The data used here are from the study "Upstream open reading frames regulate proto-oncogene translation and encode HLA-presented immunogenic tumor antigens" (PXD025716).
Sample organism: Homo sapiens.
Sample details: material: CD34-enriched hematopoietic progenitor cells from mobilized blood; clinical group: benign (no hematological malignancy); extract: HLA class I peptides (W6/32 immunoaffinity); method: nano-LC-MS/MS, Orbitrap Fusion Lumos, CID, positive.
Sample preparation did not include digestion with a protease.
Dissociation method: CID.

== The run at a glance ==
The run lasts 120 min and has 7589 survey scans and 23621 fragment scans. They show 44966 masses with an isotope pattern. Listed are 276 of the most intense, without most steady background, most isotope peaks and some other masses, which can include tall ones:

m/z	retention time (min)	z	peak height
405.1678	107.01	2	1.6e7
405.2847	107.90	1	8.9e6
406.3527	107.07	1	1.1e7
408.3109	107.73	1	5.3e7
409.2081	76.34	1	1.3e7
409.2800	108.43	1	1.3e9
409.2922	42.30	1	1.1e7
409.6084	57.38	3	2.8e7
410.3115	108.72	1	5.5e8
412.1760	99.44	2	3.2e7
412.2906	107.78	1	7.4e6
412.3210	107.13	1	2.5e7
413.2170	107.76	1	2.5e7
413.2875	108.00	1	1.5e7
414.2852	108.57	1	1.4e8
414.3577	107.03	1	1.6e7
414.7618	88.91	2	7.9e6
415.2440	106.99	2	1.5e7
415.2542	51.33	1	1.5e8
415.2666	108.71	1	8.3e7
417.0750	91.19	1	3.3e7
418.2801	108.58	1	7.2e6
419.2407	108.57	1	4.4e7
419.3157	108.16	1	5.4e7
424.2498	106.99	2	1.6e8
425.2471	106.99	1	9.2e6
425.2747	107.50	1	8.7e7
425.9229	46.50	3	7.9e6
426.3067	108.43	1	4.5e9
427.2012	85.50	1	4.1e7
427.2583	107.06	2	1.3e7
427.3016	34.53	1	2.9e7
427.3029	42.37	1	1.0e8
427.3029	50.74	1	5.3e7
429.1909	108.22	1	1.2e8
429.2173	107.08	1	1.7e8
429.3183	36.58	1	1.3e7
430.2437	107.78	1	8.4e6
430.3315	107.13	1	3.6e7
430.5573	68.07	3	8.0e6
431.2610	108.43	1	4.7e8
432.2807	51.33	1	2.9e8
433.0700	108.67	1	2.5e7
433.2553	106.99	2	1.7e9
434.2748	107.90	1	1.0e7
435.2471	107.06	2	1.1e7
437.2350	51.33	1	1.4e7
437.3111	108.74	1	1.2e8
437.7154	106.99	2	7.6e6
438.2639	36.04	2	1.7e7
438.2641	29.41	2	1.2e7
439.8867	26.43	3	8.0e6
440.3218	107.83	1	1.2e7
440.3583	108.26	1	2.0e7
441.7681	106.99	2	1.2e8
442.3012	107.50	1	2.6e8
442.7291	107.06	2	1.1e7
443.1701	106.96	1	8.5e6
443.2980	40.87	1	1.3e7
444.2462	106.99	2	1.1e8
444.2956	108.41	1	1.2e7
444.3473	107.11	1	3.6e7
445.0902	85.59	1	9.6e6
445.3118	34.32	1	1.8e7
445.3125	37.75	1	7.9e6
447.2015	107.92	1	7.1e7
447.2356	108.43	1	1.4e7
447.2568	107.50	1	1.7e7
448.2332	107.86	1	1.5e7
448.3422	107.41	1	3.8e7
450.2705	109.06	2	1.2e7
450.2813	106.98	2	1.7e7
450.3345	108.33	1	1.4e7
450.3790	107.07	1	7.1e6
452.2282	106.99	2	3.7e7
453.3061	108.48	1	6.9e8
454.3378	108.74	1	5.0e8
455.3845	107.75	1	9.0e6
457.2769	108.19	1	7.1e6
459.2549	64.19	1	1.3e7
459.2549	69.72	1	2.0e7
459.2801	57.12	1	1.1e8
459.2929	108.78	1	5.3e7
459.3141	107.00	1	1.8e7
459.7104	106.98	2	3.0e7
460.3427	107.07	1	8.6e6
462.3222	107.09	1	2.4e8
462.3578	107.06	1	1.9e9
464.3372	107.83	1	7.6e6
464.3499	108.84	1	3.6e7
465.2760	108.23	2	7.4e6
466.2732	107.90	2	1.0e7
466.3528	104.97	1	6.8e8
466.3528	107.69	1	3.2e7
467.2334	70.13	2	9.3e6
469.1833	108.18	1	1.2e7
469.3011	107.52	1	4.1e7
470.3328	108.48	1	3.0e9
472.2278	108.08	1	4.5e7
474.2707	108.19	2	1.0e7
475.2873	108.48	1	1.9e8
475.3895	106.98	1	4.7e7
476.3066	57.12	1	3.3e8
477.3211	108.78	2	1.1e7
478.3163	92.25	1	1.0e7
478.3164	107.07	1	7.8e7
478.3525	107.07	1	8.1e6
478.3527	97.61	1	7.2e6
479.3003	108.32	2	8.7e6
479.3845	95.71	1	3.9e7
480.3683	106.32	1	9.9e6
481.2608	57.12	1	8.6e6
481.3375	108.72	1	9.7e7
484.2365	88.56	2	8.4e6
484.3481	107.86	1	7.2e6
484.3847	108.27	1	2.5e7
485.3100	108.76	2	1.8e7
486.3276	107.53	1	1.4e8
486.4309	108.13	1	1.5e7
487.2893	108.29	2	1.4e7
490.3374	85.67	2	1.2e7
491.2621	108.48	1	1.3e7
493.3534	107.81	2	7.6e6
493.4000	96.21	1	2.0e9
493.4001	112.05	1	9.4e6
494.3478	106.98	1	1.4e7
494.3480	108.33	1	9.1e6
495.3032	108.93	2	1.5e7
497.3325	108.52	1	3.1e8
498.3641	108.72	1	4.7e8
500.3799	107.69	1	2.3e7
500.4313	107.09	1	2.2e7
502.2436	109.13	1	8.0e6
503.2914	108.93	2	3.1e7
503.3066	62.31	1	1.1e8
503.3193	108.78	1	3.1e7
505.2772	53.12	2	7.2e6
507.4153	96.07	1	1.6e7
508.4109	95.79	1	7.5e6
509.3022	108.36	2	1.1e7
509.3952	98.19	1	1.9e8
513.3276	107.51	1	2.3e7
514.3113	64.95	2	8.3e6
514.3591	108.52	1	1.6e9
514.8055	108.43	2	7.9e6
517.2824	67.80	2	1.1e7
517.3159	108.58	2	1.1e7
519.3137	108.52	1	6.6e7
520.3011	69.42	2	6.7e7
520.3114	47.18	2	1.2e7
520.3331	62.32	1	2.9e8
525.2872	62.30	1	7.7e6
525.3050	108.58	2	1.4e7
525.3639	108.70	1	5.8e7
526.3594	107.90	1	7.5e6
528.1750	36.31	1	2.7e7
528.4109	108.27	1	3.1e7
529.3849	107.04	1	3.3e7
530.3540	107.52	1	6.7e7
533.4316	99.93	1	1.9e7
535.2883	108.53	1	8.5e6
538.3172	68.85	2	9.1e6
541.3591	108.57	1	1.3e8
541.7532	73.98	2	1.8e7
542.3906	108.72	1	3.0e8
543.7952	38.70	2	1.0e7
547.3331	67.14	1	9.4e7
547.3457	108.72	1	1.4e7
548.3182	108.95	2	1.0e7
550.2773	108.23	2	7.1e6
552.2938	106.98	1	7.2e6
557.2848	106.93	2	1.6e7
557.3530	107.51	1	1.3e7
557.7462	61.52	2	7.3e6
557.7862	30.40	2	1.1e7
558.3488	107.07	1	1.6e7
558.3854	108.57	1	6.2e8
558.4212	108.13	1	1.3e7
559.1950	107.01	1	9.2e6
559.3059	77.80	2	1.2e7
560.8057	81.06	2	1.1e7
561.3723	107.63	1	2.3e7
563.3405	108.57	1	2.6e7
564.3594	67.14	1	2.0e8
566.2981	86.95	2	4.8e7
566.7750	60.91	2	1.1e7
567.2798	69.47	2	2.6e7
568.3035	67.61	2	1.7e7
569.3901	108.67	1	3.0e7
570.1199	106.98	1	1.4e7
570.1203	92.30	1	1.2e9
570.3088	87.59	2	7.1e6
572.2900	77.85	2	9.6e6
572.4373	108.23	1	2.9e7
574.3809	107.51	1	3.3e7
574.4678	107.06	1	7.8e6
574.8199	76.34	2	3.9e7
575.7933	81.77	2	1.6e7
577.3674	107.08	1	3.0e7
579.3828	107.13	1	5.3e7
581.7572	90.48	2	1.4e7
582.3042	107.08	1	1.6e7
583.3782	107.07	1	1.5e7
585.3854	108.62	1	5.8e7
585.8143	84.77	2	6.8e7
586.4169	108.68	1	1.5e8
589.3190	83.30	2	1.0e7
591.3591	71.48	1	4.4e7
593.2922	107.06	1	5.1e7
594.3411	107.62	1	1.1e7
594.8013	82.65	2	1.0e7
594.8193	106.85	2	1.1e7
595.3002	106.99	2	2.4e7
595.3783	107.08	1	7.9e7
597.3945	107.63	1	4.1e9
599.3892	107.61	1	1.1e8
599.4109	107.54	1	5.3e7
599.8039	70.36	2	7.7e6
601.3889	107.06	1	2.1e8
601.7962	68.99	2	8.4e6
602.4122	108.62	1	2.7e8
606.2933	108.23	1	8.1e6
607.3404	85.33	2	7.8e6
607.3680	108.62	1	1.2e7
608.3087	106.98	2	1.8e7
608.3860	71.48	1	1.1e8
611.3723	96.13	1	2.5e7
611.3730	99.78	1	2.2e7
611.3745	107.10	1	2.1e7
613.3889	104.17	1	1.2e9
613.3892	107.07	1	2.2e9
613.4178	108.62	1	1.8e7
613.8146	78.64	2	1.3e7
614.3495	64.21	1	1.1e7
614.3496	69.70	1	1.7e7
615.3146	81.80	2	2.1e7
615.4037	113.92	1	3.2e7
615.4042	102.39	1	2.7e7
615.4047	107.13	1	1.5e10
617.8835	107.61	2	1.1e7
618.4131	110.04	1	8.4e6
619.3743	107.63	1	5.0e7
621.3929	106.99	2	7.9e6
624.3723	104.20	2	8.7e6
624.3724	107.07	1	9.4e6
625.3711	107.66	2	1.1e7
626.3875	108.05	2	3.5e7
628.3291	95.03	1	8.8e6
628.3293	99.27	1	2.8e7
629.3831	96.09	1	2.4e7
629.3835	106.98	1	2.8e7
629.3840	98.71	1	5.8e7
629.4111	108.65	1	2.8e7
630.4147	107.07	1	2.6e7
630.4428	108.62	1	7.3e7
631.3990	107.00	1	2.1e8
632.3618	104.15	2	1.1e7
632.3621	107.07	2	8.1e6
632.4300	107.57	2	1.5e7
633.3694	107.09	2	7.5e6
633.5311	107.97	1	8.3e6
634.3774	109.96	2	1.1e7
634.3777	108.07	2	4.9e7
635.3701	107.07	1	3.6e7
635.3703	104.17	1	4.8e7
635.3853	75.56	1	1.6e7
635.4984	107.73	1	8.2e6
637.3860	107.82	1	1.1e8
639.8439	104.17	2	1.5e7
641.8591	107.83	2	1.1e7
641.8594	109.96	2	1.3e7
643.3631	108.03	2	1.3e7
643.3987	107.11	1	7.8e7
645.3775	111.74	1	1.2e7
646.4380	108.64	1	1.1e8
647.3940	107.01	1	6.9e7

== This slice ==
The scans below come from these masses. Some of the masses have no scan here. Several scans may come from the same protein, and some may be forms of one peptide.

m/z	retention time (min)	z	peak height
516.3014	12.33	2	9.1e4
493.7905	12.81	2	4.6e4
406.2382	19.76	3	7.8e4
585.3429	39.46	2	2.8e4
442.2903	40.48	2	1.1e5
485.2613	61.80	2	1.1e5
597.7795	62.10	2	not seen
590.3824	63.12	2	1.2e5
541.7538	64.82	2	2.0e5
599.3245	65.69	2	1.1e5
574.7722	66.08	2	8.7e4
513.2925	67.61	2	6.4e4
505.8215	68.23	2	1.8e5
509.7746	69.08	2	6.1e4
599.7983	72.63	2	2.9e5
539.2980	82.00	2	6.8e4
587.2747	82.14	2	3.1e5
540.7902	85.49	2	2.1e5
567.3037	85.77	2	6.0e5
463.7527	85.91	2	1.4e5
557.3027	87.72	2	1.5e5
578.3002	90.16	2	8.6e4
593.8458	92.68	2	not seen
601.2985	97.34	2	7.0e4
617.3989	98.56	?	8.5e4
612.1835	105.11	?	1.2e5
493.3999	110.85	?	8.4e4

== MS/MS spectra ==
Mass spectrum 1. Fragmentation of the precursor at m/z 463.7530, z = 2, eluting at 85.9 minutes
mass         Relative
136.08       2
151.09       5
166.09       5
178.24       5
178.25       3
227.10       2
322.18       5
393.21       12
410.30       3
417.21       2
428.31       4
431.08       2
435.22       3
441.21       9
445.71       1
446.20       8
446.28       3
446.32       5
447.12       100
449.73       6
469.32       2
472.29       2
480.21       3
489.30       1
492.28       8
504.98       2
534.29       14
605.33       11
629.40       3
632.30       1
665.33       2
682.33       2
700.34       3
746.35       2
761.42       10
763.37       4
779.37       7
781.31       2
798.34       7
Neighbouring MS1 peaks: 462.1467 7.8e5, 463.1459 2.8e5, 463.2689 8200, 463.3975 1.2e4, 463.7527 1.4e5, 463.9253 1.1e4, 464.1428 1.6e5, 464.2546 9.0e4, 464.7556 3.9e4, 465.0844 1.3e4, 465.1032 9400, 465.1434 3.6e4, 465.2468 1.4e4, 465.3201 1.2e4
Ranked matches:
1. AYSIVAGVF	99%
What each peak is: y1 = 166.09 | y3 = 322.18 | y4 = 393.21 | y5 = 492.28 | b4 = 435.22 | b5 = 534.29 | b6 = 605.33 | b8 = 761.42 | b4-H2O = 417.21 | immonium Y = 136.08

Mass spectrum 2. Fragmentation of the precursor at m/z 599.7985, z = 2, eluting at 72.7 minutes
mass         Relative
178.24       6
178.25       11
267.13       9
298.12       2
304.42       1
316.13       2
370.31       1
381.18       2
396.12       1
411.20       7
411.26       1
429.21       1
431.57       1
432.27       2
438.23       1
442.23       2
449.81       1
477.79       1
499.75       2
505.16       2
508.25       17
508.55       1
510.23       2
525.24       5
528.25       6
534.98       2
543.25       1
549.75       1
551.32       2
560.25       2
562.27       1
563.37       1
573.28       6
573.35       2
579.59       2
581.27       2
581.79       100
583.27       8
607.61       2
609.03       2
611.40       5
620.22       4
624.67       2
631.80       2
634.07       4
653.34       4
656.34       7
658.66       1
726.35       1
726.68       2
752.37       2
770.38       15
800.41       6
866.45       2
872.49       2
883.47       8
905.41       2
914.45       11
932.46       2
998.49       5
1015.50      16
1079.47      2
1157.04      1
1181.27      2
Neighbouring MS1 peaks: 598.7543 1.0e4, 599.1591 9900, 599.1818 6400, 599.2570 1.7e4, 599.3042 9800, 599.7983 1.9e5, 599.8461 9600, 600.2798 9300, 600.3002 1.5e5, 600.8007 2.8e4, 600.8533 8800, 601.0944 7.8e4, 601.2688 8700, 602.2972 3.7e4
Ranked matches:
1. EWLNKFNTF	99%
What each peak is: y2 = 267.13 | y3 = 381.18 | y4 = 528.25 | y5 = 656.34 | y6 = 770.38 | y7 = 883.47 | y7++ = 442.23 | b2 = 316.13 | b3 = 429.21 | b4 = 543.25 | b7 = 932.46 | y4-H2O = 510.23 | y6-H2O = 752.37 | y7-NH3 = 866.45 | b2-H2O = 298.12 | b3-H2O = 411.20 | b4-H2O = 525.24 | b5-H2O = 653.34 | b6-H2O = 800.41 | b7-H2O = 914.45 | b8-H2O = 1015.50 | b8-H2O++ = 508.25

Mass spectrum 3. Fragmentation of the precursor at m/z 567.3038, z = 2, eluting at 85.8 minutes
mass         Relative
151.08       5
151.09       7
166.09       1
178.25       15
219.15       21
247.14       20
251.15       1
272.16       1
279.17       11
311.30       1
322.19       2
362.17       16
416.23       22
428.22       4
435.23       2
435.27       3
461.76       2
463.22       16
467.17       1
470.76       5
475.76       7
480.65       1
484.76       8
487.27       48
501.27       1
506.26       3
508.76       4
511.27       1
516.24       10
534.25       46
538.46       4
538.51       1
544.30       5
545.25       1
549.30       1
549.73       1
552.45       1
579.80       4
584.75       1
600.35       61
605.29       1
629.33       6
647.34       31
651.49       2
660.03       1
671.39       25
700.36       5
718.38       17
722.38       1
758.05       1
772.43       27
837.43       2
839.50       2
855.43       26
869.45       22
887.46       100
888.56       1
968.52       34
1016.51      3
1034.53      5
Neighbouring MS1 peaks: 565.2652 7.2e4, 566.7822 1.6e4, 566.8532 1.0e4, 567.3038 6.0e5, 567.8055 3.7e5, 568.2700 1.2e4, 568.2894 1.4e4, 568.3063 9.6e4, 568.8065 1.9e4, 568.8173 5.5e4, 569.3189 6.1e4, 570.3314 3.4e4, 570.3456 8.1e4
Ranked matches:
1. VFDTAIAHLF	99%
What each peak is: y1 = 166.09 | y2 = 279.17 | y3 = 416.23 | y4 = 487.27 | y5 = 600.35 | y6 = 671.39 | y7 = 772.43 | y8 = 887.46 | y9 = 1034.53 | b2 = 247.14 | b3 = 362.17 | b4 = 463.22 | b5 = 534.25 | b6 = 647.34 | b7 = 718.38 | b8 = 855.43 | b8++ = 428.22 | b9 = 968.52 | b9++ = 484.76 | y8-H2O = 869.45 | y8-H2O++ = 435.23 | y9-H2O = 1016.51 | y9-H2O++ = 508.76 | b5-H2O = 516.24 | b6-H2O = 629.33 | b7-H2O = 700.36 | b8-H2O = 837.43 | b9-H2O++ = 475.76 | a2 = 219.15 | a5 = 506.26 | int(HL) = 251.15 | int(IAH) = 322.19 | int(IAHL) = 435.27

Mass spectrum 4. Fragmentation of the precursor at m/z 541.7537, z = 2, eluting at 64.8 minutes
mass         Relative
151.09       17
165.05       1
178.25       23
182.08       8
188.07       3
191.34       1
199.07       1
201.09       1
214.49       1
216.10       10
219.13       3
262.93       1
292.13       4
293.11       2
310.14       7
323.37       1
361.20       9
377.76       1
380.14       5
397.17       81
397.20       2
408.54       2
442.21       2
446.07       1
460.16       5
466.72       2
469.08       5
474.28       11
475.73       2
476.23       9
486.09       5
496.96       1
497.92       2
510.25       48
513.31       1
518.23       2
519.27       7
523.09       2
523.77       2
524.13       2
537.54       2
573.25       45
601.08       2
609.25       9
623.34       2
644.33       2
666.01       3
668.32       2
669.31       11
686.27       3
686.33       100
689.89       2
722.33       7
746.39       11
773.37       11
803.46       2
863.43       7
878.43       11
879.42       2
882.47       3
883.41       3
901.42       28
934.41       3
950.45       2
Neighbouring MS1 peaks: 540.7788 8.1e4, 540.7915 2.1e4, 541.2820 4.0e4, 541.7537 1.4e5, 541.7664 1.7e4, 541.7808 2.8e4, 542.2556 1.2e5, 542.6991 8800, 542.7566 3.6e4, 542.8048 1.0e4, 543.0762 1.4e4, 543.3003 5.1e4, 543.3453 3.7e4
Ranked matches:
1. NETDILSQY	98%
What each peak is: y1 = 182.08 | y2 = 310.14 | y3 = 397.17 | y4 = 510.25 | y5 = 623.34 | b4 = 460.16 | b5 = 573.25 | b6 = 686.33 | b7 = 773.37 | b8 = 901.42 | y2-H2O = 292.13 | y2-NH3 = 293.11 | y3-NH3 = 380.14 | b6-H2O = 668.32 | b6-NH3 = 669.31 | b8-H2O = 883.41 | a2 = 216.10

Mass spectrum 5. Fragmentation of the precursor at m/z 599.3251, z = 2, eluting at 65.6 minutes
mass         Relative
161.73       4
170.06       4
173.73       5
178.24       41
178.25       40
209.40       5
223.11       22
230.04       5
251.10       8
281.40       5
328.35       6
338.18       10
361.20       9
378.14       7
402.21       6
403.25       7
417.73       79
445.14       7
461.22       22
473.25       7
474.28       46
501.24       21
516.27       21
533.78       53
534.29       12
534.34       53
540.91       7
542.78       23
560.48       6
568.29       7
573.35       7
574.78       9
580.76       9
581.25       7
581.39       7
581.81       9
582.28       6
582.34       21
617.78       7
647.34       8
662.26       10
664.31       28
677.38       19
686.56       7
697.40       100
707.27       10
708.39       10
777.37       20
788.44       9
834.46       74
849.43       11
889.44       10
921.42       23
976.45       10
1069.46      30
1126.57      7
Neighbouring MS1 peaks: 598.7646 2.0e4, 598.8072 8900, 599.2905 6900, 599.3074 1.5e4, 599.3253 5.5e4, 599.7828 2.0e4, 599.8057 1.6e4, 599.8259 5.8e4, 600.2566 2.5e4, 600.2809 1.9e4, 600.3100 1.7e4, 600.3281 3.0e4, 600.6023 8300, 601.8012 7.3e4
Ranked matches:
1. SYIHYVFRL	99%
What each peak is: y4 = 534.34 | y5 = 697.40 | y6 = 834.46 | y6++ = 417.73 | y7++ = 474.28 | b2 = 251.10 | b4 = 501.24 | b5 = 664.31 | b8++ = 533.78 | a2 = 223.11 | a4 = 473.25 | int(VFR) = 403.25

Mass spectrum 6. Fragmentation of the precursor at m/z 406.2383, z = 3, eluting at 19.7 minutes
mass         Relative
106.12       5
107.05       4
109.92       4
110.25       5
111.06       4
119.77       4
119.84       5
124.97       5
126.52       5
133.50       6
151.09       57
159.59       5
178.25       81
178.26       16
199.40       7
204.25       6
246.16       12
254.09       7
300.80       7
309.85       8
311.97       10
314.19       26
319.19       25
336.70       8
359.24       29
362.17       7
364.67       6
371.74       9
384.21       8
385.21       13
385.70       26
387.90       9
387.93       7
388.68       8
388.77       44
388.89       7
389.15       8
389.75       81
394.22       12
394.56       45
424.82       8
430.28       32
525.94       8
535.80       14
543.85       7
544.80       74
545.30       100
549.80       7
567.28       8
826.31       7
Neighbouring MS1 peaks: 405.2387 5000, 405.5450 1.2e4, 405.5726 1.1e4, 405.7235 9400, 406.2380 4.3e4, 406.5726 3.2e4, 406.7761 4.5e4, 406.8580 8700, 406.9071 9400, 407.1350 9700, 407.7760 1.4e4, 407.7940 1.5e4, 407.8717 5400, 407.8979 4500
Ranked matches:
1. KSKNLTDAIAR	99%
What each peak is: y2 = 246.16 | y3 = 359.24 | y4 = 430.28 | y5 = 545.30 | y10++ = 544.80 | b6++ = 336.70 | y10-H2O++ = 535.80 | b7-H2O++ = 385.21 | b7-NH3++ = 385.70

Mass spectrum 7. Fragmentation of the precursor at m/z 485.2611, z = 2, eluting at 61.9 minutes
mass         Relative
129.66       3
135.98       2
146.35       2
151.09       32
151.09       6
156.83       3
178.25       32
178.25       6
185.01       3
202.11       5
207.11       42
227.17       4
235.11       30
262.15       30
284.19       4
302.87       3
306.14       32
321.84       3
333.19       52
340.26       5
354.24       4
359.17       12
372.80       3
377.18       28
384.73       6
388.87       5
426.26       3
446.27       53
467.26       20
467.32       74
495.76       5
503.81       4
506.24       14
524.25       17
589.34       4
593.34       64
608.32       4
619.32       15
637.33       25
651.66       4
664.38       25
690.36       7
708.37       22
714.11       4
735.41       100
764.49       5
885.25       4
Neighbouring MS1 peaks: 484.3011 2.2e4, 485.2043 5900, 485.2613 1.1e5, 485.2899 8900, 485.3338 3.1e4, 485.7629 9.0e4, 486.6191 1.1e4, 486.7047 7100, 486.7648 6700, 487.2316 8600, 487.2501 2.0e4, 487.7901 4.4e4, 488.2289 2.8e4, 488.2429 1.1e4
Ranked matches:
1. SFAAFLASR	99%
What each peak is: y2 = 262.15 | y3 = 333.19 | y4 = 446.27 | y5 = 593.34 | y6 = 664.38 | y7 = 735.41 | b2 = 235.11 | b3 = 306.14 | b4 = 377.18 | b5 = 524.25 | b6 = 637.33 | b7 = 708.37 | b4-H2O = 359.17 | b5-H2O = 506.24 | b6-H2O = 619.32 | b7-H2O = 690.36 | a2 = 207.11

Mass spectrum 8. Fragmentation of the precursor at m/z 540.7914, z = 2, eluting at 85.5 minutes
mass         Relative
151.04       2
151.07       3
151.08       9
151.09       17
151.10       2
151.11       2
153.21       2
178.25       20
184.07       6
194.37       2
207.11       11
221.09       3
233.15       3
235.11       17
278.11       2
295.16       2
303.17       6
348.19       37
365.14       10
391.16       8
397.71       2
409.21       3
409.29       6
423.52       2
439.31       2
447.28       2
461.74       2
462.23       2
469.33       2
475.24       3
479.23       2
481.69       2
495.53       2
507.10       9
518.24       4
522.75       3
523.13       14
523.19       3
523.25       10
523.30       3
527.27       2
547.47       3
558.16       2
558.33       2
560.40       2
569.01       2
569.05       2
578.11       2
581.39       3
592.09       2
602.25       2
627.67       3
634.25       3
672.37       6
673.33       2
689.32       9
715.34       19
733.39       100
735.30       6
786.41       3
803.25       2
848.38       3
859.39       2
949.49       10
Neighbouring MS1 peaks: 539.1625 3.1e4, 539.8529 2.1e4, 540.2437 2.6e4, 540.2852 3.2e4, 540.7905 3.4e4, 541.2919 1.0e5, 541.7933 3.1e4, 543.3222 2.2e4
Ranked matches:
1. AYIPLNNYL	99%
What each peak is: y2 = 295.16 | y3 = 409.21 | y4 = 523.25 | y6 = 733.39 | b2 = 235.11 | b3 = 348.19 | b5 = 558.33 | b6 = 672.37 | b7 = 786.41 | a2 = 207.11 | int(NY) = 278.11

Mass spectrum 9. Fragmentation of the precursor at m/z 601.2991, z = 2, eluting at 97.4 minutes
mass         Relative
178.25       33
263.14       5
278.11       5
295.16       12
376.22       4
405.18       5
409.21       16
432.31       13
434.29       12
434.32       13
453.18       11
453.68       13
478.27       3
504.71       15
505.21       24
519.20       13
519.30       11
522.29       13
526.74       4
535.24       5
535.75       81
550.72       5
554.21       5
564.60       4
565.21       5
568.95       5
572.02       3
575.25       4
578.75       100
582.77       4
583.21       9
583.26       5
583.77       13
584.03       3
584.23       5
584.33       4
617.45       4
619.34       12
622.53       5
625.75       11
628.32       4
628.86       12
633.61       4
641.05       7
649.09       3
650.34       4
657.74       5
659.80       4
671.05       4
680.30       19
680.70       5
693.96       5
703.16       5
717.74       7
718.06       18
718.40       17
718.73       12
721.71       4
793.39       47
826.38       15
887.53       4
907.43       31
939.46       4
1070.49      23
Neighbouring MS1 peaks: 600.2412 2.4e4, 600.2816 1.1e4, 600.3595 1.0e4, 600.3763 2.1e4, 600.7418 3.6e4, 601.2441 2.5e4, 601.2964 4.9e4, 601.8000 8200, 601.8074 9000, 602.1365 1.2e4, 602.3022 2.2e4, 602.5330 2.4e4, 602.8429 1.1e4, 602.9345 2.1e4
Ranked matches:
1. QEFFQLNYL	99%
What each peak is: y2 = 295.16 | y3 = 409.21 | y4 = 522.29 | y5 = 650.34 | b3 = 405.18 | b5 = 680.30 | b6 = 793.39 | b7 = 907.43 | b8 = 1070.49

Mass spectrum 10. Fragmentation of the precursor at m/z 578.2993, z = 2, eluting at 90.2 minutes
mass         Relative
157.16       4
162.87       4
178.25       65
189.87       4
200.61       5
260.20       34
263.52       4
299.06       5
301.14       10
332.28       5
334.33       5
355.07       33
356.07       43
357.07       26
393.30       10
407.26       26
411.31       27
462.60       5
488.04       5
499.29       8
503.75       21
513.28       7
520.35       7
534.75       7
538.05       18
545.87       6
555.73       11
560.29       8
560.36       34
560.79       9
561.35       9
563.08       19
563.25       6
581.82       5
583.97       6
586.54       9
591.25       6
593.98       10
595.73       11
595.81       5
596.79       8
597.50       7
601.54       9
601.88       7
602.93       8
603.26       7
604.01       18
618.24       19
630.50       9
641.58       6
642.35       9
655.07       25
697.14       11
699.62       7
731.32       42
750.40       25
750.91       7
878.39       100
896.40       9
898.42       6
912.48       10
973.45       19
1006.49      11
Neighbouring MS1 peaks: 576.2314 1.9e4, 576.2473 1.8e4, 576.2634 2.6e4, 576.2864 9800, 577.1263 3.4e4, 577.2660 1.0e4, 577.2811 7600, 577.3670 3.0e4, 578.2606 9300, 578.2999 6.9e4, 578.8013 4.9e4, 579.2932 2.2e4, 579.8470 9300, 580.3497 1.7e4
Ranked matches:
1. EYIDDLFKL	99%
What each peak is: y2 = 260.20 | y3 = 407.26 | y4 = 520.35 | y6 = 750.40 | b7 = 896.40 | b5-H2O = 618.24 | b6-H2O = 731.32 | b7-H2O = 878.39 | b8-H2O = 1006.49 | b8-H2O++ = 503.75

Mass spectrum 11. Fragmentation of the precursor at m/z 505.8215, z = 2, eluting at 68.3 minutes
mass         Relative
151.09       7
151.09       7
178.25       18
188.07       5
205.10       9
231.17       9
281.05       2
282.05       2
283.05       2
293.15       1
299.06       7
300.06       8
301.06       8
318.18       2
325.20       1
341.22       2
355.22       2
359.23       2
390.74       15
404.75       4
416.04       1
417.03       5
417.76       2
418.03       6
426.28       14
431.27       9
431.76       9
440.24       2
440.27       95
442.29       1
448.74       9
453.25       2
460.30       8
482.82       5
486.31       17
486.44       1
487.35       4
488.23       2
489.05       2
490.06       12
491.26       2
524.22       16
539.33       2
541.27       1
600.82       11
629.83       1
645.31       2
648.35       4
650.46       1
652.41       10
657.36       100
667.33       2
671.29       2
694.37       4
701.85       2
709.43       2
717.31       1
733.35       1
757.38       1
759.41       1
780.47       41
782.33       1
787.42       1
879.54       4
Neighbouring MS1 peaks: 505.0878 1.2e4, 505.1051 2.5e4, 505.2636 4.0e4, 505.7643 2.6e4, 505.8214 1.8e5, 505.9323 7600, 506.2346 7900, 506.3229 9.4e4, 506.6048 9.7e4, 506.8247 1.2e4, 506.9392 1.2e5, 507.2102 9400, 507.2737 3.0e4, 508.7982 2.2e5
Ranked matches:
1. APRTLLQVL	99%
What each peak is: y2 = 231.17 | y3 = 359.23 | b3 = 325.20 | b5 = 539.33 | b6 = 652.41 | b7 = 780.47 | b7++ = 390.74 | b8 = 879.54 | b8++ = 440.27 | y3-H2O = 341.22 | b2-H2O = 151.09 | b8-H2O++ = 431.27 | b8-NH3++ = 431.76 | int(PRTLLQ) = 709.43

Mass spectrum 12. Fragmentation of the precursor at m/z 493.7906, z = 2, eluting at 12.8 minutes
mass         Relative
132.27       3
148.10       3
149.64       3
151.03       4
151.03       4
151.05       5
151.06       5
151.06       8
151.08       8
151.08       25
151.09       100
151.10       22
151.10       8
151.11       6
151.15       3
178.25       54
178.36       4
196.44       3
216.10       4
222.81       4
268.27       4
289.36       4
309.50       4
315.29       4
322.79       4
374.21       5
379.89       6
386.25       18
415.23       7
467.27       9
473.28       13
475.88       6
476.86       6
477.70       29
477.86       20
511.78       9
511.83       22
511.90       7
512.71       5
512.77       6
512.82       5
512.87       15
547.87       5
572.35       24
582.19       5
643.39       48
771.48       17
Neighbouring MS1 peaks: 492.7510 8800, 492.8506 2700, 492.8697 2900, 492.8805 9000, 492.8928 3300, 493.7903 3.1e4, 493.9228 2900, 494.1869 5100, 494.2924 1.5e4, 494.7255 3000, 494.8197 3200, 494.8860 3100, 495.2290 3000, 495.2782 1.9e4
Ranked matches:
1. SQKAVVQAR	99%
What each peak is: y3 = 374.21 | y4 = 473.28 | y5 = 572.35 | y6 = 643.39 | y7 = 771.48 | y7++ = 386.25 | b2 = 216.10 | b4 = 415.23

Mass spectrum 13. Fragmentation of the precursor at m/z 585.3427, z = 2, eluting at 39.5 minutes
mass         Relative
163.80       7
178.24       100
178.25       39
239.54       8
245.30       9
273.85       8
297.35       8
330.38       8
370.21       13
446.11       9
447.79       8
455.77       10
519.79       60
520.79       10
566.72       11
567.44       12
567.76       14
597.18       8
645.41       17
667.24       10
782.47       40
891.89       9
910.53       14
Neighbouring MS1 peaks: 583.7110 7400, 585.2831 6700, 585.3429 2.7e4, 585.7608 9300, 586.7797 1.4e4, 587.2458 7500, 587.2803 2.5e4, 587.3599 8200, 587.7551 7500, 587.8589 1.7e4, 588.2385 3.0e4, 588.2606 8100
Ranked matches:
1. RYLIVHQQI	98%
What each peak is: b5 = 645.41 | b6 = 782.47 | b7 = 910.53 | b7++ = 455.77 | b8++ = 519.79 | y3-H2O = 370.21

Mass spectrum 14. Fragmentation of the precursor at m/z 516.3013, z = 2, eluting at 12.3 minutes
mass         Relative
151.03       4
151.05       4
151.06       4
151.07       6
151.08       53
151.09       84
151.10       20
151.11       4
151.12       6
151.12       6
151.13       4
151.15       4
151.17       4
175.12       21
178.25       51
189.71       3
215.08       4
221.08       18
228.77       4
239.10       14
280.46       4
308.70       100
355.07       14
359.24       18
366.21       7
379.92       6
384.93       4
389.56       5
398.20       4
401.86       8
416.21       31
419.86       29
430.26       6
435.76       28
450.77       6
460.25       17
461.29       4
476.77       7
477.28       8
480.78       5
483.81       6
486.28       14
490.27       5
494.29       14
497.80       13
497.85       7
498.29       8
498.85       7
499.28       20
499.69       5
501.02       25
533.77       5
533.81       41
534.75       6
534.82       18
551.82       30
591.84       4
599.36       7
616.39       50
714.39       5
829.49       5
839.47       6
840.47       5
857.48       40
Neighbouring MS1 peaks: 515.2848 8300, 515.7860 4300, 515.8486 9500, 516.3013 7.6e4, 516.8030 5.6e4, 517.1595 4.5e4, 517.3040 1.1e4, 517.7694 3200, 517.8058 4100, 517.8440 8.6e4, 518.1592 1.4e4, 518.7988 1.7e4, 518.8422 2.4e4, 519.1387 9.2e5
Ranked matches:
1. ATKDTRALR	98%
What each peak is: y1 = 175.12 | y3 = 359.24 | y5 = 616.39 | y5++ = 308.70 | y6++ = 366.21 | y7++ = 430.26 | y8++ = 480.78 | b4 = 416.21 | b8 = 857.48 | y5-NH3 = 599.36 | y6-NH3 = 714.39 | b4-H2O = 398.20 | b8-H2O = 839.47 | a8 = 829.49

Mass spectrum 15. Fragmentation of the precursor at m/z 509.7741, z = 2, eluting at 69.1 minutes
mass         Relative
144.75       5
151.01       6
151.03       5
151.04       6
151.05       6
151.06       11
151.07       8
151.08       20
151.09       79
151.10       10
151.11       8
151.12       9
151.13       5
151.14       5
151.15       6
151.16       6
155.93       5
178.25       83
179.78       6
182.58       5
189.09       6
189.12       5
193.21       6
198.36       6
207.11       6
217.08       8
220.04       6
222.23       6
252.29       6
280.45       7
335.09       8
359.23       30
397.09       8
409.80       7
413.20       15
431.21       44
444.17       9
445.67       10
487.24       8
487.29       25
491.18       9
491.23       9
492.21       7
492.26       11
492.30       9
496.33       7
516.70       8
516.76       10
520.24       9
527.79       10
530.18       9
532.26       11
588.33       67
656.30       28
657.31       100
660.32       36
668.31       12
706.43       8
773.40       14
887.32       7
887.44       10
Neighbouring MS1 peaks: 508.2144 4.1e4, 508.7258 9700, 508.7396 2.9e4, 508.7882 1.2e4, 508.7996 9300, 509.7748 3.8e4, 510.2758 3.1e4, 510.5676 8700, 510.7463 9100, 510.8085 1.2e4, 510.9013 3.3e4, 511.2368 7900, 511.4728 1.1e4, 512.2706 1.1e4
Ranked matches:
1. SETITQLNL	99%
What each peak is: y3 = 359.23 | y4 = 487.29 | y5 = 588.33 | b2 = 217.08 | b4 = 431.21 | b5 = 532.26 | b6 = 660.32 | b7 = 773.40 | b8 = 887.44 | b4-H2O = 413.20 | a2 = 189.09

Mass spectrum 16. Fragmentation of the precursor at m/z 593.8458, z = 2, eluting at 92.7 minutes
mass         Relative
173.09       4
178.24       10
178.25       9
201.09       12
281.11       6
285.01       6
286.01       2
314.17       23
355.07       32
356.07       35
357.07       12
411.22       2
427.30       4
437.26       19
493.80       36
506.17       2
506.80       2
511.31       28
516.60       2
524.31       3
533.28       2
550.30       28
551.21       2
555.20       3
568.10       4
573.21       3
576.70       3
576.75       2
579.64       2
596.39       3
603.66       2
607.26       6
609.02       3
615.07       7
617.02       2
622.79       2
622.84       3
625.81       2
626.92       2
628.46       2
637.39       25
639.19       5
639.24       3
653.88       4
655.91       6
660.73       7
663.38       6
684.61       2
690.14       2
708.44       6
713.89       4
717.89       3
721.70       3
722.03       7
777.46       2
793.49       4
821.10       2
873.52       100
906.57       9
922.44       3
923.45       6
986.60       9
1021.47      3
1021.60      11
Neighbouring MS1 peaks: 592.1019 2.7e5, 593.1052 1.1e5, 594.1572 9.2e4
Ranked matches:
1. AELPLIRLDF	99%
What each peak is: y2 = 281.11 | y4 = 550.30 | y5 = 663.38 | y7 = 873.52 | y7++ = 437.26 | y8 = 986.60 | y8++ = 493.80 | b2 = 201.09 | b3 = 314.17 | b4 = 411.22 | b5 = 524.31 | b6 = 637.39 | b7 = 793.49 | b8 = 906.57 | b9 = 1021.60 | b9++ = 511.31 | a2 = 173.09 | int(PLIRLD) = 708.44

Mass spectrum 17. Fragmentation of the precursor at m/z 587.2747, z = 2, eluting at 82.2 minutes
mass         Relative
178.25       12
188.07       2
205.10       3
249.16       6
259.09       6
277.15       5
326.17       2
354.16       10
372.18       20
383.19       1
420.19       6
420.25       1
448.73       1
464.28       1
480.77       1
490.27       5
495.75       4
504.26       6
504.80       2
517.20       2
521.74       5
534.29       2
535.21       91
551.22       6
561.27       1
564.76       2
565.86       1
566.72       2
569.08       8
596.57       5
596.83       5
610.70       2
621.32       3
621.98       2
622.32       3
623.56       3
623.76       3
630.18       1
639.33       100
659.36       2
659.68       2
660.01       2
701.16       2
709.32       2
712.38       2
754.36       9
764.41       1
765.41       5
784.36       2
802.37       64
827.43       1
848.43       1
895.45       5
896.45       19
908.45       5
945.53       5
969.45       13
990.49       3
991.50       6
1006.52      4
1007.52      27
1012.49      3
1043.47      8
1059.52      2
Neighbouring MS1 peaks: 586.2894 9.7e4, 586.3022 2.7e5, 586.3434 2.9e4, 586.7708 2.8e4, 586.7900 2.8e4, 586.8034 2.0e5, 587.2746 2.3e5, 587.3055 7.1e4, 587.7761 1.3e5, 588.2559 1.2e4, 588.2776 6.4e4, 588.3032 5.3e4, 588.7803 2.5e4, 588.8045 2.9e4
Ranked matches:
1. EELPGLDSQW	99%
What each peak is: y1 = 205.10 | y3 = 420.19 | y4 = 535.21 | y7 = 802.37 | b2 = 259.09 | b3 = 372.18 | b6 = 639.33 | b7 = 754.36 | b9 = 969.45 | y4-H2O = 517.20 | y7-H2O = 784.36 | b3-H2O = 354.16 | b6-H2O = 621.32 | int(PGLD) = 383.19

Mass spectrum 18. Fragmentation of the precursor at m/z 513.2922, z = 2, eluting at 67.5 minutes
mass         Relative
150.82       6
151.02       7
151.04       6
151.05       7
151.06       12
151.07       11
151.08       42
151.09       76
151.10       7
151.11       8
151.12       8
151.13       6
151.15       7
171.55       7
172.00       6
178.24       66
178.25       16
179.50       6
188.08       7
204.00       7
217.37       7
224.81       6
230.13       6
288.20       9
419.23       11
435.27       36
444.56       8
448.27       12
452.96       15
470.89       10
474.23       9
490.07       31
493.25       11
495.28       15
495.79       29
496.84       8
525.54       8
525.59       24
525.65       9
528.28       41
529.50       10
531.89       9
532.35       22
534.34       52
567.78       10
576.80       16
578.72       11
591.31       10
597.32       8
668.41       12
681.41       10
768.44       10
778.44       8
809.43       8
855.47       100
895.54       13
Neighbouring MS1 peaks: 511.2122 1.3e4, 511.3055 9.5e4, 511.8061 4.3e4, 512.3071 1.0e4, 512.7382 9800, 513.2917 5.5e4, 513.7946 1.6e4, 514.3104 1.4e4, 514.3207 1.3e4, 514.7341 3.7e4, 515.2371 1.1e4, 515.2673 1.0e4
Ranked matches:
1. AVSSFVFLR	99%
What each peak is: y2 = 288.20 | y3 = 435.27 | y4 = 534.34 | y5 = 681.41 | y6 = 768.44 | y7 = 855.47 | b6 = 591.31 | y7-H2O++ = 419.23 | b5-H2O = 474.23

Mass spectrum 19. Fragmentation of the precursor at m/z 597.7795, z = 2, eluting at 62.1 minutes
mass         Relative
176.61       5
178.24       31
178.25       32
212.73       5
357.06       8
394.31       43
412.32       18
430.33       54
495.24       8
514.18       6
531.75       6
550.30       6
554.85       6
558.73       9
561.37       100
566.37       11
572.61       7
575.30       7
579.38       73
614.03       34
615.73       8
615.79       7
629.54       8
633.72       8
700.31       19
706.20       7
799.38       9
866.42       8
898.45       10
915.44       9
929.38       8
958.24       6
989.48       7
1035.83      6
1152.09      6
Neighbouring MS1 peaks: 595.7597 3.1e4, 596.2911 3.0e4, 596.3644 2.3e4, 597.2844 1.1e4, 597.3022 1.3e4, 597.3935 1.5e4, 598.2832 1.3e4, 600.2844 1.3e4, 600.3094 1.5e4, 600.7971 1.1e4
Ranked matches:
1. SEAPESVVVDY	80%
2. anything else	20%
What each peak is: y4 = 495.24 | b7 = 700.31 | b8 = 799.38 | b9 = 898.45

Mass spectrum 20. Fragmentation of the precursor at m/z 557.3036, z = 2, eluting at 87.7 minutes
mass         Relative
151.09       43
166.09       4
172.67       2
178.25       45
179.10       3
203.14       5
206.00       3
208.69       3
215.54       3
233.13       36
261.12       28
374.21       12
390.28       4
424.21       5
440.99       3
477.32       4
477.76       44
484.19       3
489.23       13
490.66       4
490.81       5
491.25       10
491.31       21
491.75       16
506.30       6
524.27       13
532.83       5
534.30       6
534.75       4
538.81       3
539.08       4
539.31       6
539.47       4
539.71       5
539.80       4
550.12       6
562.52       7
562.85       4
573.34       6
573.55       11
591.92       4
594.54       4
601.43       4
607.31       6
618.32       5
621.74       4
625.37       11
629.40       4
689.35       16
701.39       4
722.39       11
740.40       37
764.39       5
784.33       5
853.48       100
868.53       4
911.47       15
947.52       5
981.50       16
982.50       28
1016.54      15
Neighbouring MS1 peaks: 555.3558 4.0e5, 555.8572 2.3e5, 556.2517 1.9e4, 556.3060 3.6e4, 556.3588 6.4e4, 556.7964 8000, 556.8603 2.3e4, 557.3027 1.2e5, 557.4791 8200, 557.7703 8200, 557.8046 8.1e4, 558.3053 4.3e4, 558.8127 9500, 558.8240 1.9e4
Ranked matches:
1. PYLDKFFAL	99%
What each peak is: y2 = 203.14 | y5 = 625.37 | y6 = 740.40 | y7 = 853.48 | y8 = 1016.54 | b2 = 261.12 | b3 = 374.21 | b4 = 489.23 | b6 = 764.39 | b7 = 911.47 | b8 = 982.50 | b8++ = 491.75 | y6-H2O = 722.39 | a2 = 233.13

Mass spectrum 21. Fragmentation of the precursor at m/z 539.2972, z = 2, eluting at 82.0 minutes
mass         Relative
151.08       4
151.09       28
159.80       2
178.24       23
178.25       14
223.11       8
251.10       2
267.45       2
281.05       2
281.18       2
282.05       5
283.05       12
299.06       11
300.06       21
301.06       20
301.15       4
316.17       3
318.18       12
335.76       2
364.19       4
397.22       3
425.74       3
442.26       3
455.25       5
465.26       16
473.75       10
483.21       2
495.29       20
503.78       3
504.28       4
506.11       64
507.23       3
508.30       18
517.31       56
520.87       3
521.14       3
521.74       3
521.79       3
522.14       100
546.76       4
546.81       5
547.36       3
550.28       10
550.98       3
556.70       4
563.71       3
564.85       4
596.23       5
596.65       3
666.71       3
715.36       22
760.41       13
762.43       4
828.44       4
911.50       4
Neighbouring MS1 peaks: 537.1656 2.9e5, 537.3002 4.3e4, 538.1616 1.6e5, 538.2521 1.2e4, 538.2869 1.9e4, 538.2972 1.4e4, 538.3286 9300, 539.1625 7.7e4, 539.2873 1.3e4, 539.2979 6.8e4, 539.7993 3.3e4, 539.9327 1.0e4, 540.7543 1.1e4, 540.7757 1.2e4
Ranked matches:
1. APFPHPLWL	90%
What each peak is: y2 = 318.18 | y6 = 762.43 | y7++ = 455.25 | y8++ = 503.78 | b3 = 316.17 | b5 = 550.28 | b7 = 760.41 | b8++ = 473.75 | y8++ isotope = 504.28

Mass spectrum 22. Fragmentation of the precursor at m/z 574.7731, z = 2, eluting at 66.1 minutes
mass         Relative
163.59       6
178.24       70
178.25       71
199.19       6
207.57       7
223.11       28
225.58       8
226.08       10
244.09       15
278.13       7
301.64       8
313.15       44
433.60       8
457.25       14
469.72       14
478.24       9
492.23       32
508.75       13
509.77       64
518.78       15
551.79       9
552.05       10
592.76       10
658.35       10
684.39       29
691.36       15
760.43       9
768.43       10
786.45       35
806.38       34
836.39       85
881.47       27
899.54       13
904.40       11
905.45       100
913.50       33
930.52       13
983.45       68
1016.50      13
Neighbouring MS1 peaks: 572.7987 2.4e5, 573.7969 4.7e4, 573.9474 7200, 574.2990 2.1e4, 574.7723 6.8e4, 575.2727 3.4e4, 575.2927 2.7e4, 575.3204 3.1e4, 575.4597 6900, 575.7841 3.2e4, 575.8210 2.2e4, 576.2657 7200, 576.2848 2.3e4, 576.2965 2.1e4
Ranked matches:
1. NEVDVHAAFF	99%
What each peak is: y2 = 313.15 | y6 = 691.36 | y7 = 806.38 | y8 = 905.45 | b2 = 244.09 | b8 = 836.39 | b9 = 983.45 | b9++ = 492.23 | b2-H2O = 226.08

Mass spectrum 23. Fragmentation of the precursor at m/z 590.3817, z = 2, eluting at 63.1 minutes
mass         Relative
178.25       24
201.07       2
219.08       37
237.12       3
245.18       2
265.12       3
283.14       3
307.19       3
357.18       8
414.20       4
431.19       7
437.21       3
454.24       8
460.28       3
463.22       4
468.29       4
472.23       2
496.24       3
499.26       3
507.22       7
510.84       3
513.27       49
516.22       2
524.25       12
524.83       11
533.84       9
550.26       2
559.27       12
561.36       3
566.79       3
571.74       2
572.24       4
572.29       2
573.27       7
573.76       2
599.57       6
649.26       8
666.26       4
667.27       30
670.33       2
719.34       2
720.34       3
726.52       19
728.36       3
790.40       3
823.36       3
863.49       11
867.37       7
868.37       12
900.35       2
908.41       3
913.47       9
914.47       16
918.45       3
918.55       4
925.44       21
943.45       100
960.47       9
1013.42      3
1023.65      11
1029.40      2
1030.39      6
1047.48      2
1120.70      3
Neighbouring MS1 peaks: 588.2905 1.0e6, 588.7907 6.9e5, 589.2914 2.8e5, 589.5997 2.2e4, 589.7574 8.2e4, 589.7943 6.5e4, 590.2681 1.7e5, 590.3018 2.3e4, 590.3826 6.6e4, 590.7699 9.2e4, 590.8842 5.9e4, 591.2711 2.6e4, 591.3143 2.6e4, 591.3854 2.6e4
Ranked matches:
1. RPAEVRLLIL	90%
What each peak is: y2 = 245.18 | y6 = 726.52 | y9 = 1023.65 | b4 = 454.24 | b8++ = 468.29 | b9++ = 524.83 | b3-H2O = 307.19 | b4-NH3 = 437.21 | b8-NH3 = 918.55

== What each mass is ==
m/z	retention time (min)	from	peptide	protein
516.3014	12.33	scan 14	ATKDTRALR	MTA2
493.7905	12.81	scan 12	SQKAVVQAR	NUP210
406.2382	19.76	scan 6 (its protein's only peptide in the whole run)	KSKNLTDAIAR	EDC4 (rests on one peptide)
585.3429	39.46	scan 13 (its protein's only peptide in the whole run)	RYLIVHQQI	ZNF432 (rests on one peptide)
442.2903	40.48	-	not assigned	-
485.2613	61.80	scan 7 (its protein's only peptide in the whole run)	SFAAFLASR	MFSD10 (rests on one peptide)
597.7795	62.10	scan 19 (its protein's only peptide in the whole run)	SEAPESVVVDY (uncertain)	ZBTB10, if the peptide is right (rests on one peptide)
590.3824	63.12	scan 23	RPAEVRLLIL	NUP210
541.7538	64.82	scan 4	NETDILSQY	MTA2
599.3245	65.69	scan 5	SYIHYVFRL	DOCK7
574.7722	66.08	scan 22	NEVDVHAAFF	CP
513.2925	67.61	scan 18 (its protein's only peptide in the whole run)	AVSSFVFLR	RASA2 (rests on one peptide)
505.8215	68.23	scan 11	APRTLLQVL	THEMIS2
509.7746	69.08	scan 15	SETITQLNL	SKP2
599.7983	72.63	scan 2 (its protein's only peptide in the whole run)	EWLNKFNTF	USP20 (rests on one peptide)
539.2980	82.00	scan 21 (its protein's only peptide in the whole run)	APFPHPLWL	PWWP2B (rests on one peptide)
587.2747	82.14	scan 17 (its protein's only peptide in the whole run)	EELPGLDSQW	USP11 (rests on one peptide)
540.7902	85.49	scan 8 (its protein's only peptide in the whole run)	AYIPLNNYL	UBA3 (rests on one peptide)
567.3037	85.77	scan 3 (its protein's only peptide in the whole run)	VFDTAIAHLF	SIAH2 (rests on one peptide)
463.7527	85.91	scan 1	AYSIVAGVF	CYBA
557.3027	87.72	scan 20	PYLDKFFAL	DOCK7
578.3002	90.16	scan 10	EYIDDLFKL	RAPGEF6 (or a close relative)
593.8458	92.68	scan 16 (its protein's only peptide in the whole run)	AELPLIRLDF	LRCH3 (rests on one peptide)
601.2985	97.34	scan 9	QEFFQLNYL	SKP2
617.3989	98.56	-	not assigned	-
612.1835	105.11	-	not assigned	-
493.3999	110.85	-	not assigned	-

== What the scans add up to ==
- Scans 4 and 14: 2 peptides of Metastasis-associated protein MTA2 (MTA2, O94776). These scans cover residues 112-120 and 609-617 of its 668 residues.
- Scans 5 and 20: 2 peptides of Dedicator of cytokinesis protein 7 (DOCK7, Q96N67). These scans cover residues 735-743 and 847-855 of its 2140 residues.
- Scans 9 and 15: 2 peptides of S-phase kinase-associated protein 2 (SKP2, Q13309). These scans cover residues 282-290 and 329-337 of its 424 residues.
- Scans 12 and 23: 2 peptides of Nuclear pore membrane glycoprotein 210 (NUP210, Q8TEM1). These scans cover residues 77-85 and 231-240 of its 1887 residues.